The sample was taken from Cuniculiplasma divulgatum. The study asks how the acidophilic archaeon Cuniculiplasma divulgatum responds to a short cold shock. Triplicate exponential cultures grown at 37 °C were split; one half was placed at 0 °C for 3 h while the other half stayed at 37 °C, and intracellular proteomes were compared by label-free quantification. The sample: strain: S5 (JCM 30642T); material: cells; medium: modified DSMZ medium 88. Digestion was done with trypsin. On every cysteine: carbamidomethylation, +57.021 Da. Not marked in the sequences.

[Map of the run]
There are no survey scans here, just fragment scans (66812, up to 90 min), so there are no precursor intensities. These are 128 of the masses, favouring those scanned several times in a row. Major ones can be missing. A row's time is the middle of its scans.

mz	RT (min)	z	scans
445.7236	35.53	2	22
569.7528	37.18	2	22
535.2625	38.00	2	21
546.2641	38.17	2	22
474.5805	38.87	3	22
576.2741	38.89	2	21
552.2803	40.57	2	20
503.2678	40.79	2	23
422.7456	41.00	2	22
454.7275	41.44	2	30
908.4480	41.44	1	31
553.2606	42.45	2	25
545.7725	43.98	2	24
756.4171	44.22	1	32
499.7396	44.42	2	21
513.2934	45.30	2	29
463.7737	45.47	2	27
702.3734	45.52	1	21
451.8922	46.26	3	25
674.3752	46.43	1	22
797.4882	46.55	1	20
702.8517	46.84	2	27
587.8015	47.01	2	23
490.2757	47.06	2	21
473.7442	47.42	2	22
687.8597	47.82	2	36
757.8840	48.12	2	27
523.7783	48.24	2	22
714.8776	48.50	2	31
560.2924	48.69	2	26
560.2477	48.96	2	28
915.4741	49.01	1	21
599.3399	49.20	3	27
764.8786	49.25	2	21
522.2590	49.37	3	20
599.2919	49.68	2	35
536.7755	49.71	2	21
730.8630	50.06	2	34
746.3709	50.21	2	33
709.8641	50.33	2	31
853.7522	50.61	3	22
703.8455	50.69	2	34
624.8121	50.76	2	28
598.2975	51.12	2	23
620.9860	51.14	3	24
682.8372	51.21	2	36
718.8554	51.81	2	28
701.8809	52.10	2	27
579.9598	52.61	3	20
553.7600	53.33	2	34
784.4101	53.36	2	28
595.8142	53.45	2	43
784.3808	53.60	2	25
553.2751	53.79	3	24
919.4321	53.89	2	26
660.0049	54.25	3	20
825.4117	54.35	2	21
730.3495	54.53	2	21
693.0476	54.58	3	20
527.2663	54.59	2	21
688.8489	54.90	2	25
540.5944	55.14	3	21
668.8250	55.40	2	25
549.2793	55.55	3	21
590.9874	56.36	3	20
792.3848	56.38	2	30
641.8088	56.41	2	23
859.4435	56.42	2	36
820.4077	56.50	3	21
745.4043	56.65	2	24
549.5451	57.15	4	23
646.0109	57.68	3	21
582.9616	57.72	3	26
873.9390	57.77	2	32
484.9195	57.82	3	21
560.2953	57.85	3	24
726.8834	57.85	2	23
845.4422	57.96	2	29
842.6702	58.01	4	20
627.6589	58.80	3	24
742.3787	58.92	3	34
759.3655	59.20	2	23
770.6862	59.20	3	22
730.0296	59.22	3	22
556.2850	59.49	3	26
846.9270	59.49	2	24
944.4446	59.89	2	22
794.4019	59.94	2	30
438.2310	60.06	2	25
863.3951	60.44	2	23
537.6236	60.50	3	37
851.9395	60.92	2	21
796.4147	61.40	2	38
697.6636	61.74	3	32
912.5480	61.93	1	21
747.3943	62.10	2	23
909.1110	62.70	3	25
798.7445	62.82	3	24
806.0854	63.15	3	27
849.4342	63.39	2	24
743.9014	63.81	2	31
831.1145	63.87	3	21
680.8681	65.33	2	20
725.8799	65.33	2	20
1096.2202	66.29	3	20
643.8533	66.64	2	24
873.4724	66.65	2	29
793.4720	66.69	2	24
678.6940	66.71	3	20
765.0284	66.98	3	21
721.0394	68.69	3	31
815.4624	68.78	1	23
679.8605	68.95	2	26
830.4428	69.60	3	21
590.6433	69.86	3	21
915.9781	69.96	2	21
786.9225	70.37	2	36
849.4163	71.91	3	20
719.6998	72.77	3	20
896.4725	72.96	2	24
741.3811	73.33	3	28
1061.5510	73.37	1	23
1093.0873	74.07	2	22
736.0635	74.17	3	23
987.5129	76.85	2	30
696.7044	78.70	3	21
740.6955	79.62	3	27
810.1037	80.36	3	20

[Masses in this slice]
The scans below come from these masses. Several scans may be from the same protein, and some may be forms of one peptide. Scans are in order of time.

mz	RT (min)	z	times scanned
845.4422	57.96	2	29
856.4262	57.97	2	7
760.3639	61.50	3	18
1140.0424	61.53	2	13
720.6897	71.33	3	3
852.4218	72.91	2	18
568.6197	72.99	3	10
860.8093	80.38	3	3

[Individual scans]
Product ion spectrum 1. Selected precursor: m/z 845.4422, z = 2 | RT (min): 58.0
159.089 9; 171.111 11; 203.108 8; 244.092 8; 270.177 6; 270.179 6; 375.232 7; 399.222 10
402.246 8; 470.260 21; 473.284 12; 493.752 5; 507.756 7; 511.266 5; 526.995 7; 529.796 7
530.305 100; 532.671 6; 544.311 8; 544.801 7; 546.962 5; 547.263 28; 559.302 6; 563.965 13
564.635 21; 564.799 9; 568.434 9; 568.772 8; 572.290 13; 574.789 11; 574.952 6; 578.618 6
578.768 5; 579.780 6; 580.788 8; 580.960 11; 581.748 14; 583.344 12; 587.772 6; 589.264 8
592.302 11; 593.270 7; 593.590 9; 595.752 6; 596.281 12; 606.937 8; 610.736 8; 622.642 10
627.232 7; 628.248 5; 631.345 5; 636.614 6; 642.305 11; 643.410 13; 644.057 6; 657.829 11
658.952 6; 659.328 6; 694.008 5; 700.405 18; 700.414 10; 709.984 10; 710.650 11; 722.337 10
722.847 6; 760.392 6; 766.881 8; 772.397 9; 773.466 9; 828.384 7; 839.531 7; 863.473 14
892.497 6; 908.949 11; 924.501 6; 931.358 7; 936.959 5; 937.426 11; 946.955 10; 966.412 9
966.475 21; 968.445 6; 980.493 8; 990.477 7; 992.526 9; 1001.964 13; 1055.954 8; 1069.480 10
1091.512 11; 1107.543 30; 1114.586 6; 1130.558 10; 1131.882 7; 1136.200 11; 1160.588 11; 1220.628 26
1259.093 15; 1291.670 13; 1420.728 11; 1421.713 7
Peptide call: AVVEAIDEYGIGAGAVR - 99%
From: 8-amino-7-ketopelargonate synthase (CSP5_0319, A0A1N5SQX4)
Labelled peaks:
171.11 b2
270.18 b3
399.22 b4
402.25 y4
470.26 b5
473.28 y5
530.31 y6
583.34 b6
700.41 y8
760.39 y15++
863.47 y9
990.48 b9
992.53 y10
1107.54 y11
1160.59 b11
1220.63 y12
1291.67 y13

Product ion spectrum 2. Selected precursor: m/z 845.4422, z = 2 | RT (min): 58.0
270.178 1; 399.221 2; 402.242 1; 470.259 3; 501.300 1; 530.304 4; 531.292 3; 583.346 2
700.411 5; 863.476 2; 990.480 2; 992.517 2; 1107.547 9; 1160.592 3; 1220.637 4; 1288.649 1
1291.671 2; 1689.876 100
The same precursor as scan 1 and at about the same time. Recurring here: scan 1's y4, y6, y8, y9, y10, y11, y12 and y13.
Peptide call: AVVEAIDEYGIGAGAVR - 99%
From: 8-amino-7-ketopelargonate synthase (CSP5_0319, A0A1N5SQX4)
Labelled peaks:
270.18 b3
399.22 b4
402.24 y4
470.26 b5
530.30 y6
583.35 b6
700.41 y8
863.48 y9
990.48 b9
992.52 y10
1107.55 y11
1160.59 b11
1220.64 y12
1288.65 b13
1291.67 y13
1689.88 precursor

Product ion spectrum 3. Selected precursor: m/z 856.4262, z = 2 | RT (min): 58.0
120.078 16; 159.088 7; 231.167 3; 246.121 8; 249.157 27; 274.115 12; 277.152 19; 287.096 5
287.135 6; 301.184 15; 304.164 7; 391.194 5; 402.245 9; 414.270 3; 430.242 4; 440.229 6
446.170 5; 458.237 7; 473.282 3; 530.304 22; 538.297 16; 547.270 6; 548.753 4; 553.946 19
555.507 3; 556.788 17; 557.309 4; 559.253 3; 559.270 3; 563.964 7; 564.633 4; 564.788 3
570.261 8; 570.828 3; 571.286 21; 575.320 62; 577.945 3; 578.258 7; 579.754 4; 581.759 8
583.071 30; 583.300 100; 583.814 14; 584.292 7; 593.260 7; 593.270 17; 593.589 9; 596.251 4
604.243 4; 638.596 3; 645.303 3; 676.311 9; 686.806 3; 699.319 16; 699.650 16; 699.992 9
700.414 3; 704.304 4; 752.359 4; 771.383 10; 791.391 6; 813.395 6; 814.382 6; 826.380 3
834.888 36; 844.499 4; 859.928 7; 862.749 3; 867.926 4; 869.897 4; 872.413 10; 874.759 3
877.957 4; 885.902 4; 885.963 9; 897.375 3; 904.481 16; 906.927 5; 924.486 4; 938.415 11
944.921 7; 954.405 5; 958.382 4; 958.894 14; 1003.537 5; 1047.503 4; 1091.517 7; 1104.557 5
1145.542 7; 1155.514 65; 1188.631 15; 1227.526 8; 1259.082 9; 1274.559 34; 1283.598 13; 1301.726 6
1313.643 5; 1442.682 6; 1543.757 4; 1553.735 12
Peptide call: AVVEAIDEYGIGAGAVR plus a sodium ion in place of a proton (+21.982 Da), site not determined - 35%
From: 8-amino-7-ketopelargonate synthase (CSP5_0319, A0A1N5SQX4), if the peptide is right
Labelled peaks:
402.25 y4
473.28 y5
530.30 y6
700.41 y8
771.38 y15++
1313.64 y13
1442.68 y14

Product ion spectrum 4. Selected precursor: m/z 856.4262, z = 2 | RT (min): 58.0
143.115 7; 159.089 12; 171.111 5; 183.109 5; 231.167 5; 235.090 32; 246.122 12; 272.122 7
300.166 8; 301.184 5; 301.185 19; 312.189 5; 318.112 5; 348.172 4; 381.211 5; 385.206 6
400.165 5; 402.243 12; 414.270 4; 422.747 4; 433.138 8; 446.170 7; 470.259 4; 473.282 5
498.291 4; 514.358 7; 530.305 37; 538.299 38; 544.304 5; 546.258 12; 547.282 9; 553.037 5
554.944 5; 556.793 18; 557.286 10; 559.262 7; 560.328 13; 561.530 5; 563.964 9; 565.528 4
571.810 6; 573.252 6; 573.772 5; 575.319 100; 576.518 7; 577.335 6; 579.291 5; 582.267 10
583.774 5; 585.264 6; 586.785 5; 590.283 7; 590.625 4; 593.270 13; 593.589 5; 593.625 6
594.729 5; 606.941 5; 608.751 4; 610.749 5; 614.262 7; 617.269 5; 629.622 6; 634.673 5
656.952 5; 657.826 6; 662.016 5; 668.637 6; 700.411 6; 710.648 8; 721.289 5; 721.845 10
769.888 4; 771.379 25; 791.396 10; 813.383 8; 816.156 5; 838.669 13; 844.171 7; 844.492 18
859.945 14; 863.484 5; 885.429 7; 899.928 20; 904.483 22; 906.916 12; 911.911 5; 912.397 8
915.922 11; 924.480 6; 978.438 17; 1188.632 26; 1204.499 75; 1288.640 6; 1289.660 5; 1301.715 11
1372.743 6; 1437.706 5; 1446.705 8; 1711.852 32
Peptide call: AVVEAIDEYGIGAGAVR with a sodium ion in place of a proton (+21.982 Da) (unlocalised) - 40%
From: 8-amino-7-ketopelargonate synthase (CSP5_0319, A0A1N5SQX4), if the peptide is right
Labelled peaks:
143.12 a2
171.11 b2
381.21 b4-H2O
402.24 y4
470.26 b5
473.28 y5
530.31 y6
700.41 y8
721.85 y14++
771.38 y15++
863.48 y9
1711.85 precursor

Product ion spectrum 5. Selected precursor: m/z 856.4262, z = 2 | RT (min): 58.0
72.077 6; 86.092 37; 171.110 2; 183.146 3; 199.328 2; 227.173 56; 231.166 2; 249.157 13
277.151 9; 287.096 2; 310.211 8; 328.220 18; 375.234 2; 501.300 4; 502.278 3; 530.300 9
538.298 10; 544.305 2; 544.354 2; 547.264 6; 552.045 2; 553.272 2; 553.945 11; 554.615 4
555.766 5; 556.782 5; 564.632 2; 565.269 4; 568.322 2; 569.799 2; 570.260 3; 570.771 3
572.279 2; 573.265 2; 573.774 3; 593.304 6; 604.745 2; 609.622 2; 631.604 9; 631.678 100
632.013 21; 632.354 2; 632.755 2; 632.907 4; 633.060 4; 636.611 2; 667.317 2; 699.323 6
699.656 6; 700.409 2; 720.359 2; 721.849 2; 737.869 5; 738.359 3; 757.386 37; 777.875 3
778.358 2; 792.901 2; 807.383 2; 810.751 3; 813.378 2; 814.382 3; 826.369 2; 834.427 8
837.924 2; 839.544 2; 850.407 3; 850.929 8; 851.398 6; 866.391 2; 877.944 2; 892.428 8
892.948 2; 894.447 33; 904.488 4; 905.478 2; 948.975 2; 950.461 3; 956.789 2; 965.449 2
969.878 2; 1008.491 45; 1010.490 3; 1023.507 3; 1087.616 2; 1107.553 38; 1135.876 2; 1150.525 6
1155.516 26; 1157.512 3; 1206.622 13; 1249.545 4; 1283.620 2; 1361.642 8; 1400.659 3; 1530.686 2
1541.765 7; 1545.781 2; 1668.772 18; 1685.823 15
Peptide call: no reliable match

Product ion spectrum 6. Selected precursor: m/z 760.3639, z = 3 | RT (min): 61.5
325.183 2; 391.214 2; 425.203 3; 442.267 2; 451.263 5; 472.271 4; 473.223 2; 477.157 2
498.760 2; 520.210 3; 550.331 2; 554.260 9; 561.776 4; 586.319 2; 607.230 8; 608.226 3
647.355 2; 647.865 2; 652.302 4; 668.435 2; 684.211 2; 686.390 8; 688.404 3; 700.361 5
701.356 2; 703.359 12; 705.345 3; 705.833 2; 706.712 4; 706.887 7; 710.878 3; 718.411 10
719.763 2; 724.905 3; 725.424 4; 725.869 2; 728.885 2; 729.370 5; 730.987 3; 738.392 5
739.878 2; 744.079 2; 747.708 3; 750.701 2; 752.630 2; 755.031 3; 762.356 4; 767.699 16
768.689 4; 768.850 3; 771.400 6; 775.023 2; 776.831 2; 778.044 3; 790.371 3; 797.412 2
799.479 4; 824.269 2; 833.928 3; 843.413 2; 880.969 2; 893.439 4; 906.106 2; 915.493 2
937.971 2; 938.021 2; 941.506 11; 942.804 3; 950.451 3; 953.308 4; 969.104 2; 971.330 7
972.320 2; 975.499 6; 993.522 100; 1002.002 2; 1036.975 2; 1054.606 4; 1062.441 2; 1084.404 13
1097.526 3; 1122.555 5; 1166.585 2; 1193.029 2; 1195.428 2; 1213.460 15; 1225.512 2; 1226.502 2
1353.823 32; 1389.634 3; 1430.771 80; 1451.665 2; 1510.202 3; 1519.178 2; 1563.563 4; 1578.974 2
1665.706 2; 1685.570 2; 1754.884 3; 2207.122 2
Peptide call: EVLNMCSNNYLGLANNPEVK - 90%
From: 8-amino-7-ketopelargonate synthase (CSP5_0319, A0A1N5SQX4)
Labelled peaks:
472.27 y4
586.32 y5
700.36 y6
771.40 y7
941.51 y9
1054.61 y10
1062.44 b9
1225.51 b10

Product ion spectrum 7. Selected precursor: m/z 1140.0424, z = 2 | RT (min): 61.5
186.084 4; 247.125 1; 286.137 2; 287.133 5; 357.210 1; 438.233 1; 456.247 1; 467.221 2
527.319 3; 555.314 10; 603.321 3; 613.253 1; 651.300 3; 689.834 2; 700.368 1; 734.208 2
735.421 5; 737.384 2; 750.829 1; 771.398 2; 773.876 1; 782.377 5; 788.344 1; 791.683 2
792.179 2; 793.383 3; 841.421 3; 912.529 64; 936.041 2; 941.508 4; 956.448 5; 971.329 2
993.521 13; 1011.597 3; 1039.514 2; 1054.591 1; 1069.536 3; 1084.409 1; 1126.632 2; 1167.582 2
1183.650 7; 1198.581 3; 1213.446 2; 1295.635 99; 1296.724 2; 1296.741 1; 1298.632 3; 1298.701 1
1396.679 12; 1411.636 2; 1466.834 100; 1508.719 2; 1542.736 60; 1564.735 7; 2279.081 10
Same neutral mass as scan 6, at another charge and at about the same time. Shared peaks include that scan's y6, y7, y9 and y10.
Peptide call: EVLNMCSNNYLGLANNPEVK - 90%
From: 8-amino-7-ketopelargonate synthase (CSP5_0319, A0A1N5SQX4)
Labelled peaks:
357.21 y3-H2O
438.23 b4-H2O
456.25 b4
700.37 y6
771.40 y7
941.51 y9
1054.59 y10
2279.08 precursor

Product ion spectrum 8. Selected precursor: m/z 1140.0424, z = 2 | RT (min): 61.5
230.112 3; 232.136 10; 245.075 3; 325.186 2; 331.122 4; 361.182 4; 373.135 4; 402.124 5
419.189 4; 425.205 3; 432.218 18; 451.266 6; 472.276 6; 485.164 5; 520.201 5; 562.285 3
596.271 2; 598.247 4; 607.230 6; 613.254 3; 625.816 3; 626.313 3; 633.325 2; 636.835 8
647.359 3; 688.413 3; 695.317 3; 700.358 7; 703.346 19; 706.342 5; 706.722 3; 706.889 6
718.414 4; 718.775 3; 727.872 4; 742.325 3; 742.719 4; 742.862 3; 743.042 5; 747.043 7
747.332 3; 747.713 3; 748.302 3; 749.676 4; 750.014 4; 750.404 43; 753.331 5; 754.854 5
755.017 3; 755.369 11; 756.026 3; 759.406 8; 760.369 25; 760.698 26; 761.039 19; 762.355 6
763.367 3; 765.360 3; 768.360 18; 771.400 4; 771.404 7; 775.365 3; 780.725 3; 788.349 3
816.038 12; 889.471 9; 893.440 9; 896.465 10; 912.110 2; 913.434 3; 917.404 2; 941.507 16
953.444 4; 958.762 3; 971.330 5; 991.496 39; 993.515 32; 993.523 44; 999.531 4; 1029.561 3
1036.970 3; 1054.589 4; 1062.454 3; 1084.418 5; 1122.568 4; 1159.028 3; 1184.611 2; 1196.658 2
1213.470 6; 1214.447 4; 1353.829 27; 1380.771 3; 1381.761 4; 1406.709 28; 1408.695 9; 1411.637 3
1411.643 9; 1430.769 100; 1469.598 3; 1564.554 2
The same precursor as scan 7 and at about the same time. Recurring here: that scan's y6, y7, y9 and y10.
Peptide call: EVLNMCSNNYLGLANNPEVK - 90%
From: 8-amino-7-ketopelargonate synthase (CSP5_0319, A0A1N5SQX4)
Labelled peaks:
472.28 y4
700.36 y6
771.40 y7
941.51 y9
1054.59 y10

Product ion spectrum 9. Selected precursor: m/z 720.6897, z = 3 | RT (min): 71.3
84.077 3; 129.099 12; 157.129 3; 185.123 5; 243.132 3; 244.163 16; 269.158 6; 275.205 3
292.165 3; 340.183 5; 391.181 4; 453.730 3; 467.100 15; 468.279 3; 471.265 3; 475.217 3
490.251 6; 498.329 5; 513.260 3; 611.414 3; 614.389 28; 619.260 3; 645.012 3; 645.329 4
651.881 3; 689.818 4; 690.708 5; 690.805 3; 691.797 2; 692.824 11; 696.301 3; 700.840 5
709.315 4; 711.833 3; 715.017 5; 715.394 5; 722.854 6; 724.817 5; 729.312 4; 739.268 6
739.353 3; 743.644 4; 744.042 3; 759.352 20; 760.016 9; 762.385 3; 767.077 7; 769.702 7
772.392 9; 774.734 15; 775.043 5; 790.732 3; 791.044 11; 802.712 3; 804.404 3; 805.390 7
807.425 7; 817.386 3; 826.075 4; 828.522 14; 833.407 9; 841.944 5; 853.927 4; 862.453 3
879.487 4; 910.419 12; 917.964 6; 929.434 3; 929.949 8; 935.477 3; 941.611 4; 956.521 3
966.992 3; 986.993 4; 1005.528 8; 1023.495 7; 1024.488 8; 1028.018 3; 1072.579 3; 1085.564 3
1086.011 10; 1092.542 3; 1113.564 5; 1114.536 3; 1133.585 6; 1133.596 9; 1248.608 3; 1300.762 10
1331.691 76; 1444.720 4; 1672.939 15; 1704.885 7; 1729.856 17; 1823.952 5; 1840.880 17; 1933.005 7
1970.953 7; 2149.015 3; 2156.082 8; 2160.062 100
Peptide call: TSLEWVDQELENLKNEGR - 90%
From: 8-amino-7-ketopelargonate synthase (CSP5_0319, A0A1N5SQX4)
Labelled peaks:
475.22 y4
715.02 precursor-NH3+++
722.85 y12++
772.39 y13++
929.95 y15++
1072.58 y9
1444.72 y12
1729.86 y14
1840.88 y15-H2O
2160.06 precursor

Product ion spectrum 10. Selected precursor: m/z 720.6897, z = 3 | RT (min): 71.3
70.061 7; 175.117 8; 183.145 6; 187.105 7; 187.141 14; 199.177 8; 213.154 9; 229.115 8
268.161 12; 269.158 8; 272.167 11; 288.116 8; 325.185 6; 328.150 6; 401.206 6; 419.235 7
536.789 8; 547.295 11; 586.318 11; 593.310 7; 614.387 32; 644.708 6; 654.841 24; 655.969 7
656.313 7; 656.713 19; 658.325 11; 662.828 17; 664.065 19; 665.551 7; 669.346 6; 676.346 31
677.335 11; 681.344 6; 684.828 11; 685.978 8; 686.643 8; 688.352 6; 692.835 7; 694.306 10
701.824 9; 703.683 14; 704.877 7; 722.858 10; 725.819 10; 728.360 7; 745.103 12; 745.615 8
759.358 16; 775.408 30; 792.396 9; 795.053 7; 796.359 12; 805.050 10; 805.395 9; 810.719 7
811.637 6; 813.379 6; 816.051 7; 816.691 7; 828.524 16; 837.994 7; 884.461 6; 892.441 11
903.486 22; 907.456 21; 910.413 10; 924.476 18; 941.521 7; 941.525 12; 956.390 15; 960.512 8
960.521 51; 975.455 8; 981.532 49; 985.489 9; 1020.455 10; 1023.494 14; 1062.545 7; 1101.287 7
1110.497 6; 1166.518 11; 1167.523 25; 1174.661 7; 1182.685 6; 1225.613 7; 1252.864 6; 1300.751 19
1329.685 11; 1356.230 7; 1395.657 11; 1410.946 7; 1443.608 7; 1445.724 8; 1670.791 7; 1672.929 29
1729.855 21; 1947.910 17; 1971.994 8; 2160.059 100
Peptide call: TSLEWVDQELENLKNEGR - 90%
From: 8-amino-7-ketopelargonate synthase (CSP5_0319, A0A1N5SQX4)
Labelled peaks:
175.12 y1
229.12 y4-H2O++
536.79 y9++
722.86 y12++
813.38 b7-H2O
1329.69 y11
1729.86 y14
1971.99 y16
2160.06 precursor

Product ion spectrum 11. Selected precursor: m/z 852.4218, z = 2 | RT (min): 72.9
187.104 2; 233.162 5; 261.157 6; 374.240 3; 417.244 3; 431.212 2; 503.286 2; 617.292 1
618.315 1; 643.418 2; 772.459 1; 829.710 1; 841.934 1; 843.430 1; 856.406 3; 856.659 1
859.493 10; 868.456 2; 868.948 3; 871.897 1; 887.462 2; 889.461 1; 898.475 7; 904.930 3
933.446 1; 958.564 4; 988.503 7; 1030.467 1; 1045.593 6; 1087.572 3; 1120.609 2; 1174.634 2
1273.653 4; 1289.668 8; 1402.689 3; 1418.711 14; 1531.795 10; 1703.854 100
Peptide call: TSLEWVDQELENLK - 90%
From: 8-amino-7-ketopelargonate synthase (CSP5_0319, A0A1N5SQX4)
Labelled peaks:
374.24 y3
431.21 b4
503.29 y4
617.29 b5
843.43 precursor-H2O++
988.50 y8
1087.57 y9
1273.65 y10
1402.69 y11
1703.85 precursor

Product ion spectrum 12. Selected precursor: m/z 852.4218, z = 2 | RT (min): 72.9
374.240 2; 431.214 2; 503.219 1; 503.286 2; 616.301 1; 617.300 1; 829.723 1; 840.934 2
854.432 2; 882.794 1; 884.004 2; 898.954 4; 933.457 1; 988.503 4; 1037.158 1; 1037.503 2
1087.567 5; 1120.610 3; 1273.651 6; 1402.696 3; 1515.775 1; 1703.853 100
The same precursor as scan 11 and at about the same time. Recurring here: that scan's b4, b5, y3, y4, y8, y9, y10 and y11.
Peptide call: TSLEWVDQELENLK - 99%
From: 8-amino-7-ketopelargonate synthase (CSP5_0319, A0A1N5SQX4)
Labelled peaks:
374.24 y3
431.21 b4
503.29 y4
617.30 b5
988.50 y8
1087.57 y9
1273.65 y10
1402.70 y11
1515.78 y12
1703.85 precursor

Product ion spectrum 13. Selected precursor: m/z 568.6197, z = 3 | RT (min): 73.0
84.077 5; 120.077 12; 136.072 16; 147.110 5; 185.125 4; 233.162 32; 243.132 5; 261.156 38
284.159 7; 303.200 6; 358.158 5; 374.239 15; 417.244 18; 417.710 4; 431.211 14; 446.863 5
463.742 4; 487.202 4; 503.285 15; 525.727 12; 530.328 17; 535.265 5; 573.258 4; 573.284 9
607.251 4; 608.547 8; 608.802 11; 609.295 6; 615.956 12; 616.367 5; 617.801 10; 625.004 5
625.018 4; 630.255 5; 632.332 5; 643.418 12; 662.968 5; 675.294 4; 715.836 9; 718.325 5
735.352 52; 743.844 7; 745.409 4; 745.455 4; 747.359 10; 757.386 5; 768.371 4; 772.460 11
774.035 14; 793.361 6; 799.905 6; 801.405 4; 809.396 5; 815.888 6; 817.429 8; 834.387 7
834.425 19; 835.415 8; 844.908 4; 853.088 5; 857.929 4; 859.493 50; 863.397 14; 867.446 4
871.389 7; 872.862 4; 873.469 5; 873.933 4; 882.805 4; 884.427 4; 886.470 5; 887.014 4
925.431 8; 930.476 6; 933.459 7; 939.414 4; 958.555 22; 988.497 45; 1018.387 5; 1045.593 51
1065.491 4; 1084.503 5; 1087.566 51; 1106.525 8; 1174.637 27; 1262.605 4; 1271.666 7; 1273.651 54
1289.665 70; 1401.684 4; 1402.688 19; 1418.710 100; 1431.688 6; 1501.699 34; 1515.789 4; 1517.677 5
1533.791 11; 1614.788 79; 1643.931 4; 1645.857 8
The same neutral mass as scan 11, at another charge and at about the same time. The peaks in common include that scan's b4, y3, y4, y8, y9, y10 and y11.
Peptide call: TSLEWVDQELENLK - 98%
From: 8-amino-7-ketopelargonate synthase (CSP5_0319, A0A1N5SQX4)
Labelled peaks:
284.16 b3-H2O
374.24 y3
431.21 b4
503.29 y4
616.37 y5
745.41 y6
873.47 y7
988.50 y8
1087.57 y9
1273.65 y10
1402.69 y11
1515.79 y12

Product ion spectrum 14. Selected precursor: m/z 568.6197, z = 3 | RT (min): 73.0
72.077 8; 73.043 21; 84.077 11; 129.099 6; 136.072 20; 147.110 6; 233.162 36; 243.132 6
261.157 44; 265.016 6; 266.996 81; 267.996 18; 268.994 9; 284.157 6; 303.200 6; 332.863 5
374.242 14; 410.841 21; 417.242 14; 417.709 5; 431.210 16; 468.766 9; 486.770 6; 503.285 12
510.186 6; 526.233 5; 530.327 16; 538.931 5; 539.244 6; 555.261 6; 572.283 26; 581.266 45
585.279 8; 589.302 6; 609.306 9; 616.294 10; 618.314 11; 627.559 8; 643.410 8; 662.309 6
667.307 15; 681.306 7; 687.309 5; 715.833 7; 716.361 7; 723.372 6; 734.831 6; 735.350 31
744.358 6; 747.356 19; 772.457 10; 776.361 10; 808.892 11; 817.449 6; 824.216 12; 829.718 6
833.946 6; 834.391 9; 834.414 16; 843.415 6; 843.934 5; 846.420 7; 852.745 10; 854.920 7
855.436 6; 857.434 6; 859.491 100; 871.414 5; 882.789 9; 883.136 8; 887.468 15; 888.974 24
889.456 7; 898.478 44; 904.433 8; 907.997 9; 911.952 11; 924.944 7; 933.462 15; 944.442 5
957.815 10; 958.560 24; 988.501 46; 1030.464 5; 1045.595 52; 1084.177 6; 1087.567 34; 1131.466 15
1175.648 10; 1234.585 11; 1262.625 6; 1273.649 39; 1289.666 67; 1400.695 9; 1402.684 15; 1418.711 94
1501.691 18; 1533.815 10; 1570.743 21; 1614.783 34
The same precursor as scan 13 and at about the same time. Recurring here: scan 13's b4, y3, y4, y8, y9, y10 and y11.
Peptide call: TSLEWVDQELENLK - 90%
From: 8-amino-7-ketopelargonate synthase (CSP5_0319, A0A1N5SQX4)
Labelled peaks:
374.24 y3
431.21 b4
503.29 y4
716.36 b6
988.50 y8
1087.57 y9
1273.65 y10
1402.68 y11

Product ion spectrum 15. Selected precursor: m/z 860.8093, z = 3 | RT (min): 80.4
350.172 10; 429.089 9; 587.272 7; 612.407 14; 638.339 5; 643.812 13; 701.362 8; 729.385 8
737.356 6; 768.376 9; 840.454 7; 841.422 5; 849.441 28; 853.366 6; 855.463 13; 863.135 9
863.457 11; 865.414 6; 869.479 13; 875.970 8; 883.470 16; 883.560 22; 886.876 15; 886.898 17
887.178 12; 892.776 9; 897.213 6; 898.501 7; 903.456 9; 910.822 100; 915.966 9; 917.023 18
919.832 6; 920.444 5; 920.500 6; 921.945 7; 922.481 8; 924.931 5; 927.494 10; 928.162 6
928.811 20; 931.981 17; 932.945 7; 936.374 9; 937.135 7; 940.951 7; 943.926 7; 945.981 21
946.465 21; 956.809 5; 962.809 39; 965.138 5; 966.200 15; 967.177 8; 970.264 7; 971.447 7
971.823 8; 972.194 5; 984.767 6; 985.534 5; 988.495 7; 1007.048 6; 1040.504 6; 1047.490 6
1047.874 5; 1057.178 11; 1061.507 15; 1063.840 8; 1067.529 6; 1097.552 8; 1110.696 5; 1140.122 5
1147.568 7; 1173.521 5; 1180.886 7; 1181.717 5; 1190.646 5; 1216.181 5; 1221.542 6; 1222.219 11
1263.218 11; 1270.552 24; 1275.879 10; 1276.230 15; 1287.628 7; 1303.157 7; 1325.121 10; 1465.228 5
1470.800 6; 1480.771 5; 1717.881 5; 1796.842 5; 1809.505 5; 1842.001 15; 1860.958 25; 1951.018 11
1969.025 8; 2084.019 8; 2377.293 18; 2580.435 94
Peptide call: HMESALVYQGGLLANLGTIPVLVGK - 90%
From: 8-amino-7-ketopelargonate synthase (CSP5_0319, A0A1N5SQX4)
Labelled peaks:
587.27 b11++
612.41 y6
643.81 b12++
768.38 b7
849.44 b16++
883.56 y9
1110.70 y11
1173.52 b11
1181.72 y12
1951.02 b19-H2O
1969.03 b19
2377.29 b23
2580.44 precursor

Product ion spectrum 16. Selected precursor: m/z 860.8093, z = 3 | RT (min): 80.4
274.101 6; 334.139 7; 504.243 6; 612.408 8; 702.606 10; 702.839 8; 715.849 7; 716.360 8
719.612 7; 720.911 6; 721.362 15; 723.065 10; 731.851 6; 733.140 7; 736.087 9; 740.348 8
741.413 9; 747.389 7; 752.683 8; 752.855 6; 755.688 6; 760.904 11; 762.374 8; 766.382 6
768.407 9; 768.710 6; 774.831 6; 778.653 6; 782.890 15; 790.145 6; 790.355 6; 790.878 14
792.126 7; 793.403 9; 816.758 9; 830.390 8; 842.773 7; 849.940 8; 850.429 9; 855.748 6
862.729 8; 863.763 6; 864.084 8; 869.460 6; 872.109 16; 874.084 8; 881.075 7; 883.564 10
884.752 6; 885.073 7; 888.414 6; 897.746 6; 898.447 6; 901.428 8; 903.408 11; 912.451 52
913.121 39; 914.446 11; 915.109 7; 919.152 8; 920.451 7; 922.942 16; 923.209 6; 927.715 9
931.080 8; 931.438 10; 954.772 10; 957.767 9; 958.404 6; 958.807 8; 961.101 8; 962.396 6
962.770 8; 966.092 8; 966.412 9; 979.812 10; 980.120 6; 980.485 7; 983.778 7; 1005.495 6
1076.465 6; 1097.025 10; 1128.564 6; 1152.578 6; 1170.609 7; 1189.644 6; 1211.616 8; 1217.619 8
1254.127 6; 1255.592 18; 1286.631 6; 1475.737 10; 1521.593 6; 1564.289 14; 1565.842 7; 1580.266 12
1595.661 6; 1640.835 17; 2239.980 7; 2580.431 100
Peptide call: HMESALVYQGGLLANLGTIPVLVGK - 60%
From: 8-amino-7-ketopelargonate synthase (CSP5_0319, A0A1N5SQX4), if the peptide is right
Labelled peaks:
612.41 y6
883.56 y9
931.44 b8
1286.63 b12
2580.43 precursor

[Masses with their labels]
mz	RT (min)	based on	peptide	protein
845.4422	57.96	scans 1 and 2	AVVEAIDEYGIGAGAVR	8-amino-7-ketopelargonate synthase (A0A1N5SQX4)
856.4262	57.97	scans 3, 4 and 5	AVVEAIDEYGIGAGAVR and a sodium ion in place of a proton (+21.982 Da), position not fixed by the fragments (only a guess)	8-amino-7-ketopelargonate synthase (A0A1N5SQX4), if the peptide is right
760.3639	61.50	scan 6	EVLNMCSNNYLGLANNPEVK	8-amino-7-ketopelargonate synthase (A0A1N5SQX4)
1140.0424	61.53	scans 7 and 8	EVLNMCSNNYLGLANNPEVK	8-amino-7-ketopelargonate synthase (A0A1N5SQX4)
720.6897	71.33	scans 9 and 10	TSLEWVDQELENLKNEGR	8-amino-7-ketopelargonate synthase (A0A1N5SQX4)
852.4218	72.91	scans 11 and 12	TSLEWVDQELENLK	8-amino-7-ketopelargonate synthase (A0A1N5SQX4)
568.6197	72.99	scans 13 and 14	TSLEWVDQELENLK	8-amino-7-ketopelargonate synthase (A0A1N5SQX4)
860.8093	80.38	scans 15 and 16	HMESALVYQGGLLANLGTIPVLVGK	8-amino-7-ketopelargonate synthase (A0A1N5SQX4)

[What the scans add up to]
- Scans 1, 2, 6, 7, 8, 9, 10, 11, 12, 13, 14 and 15: 5 peptides of 8-amino-7-ketopelargonate synthase (CSP5_0319, A0A1N5SQX4). These scans cover residues 2-19, 40-59, 61-77 and 98-122 of its 393 residues. Scans 3, 4 and 16 may belong here too.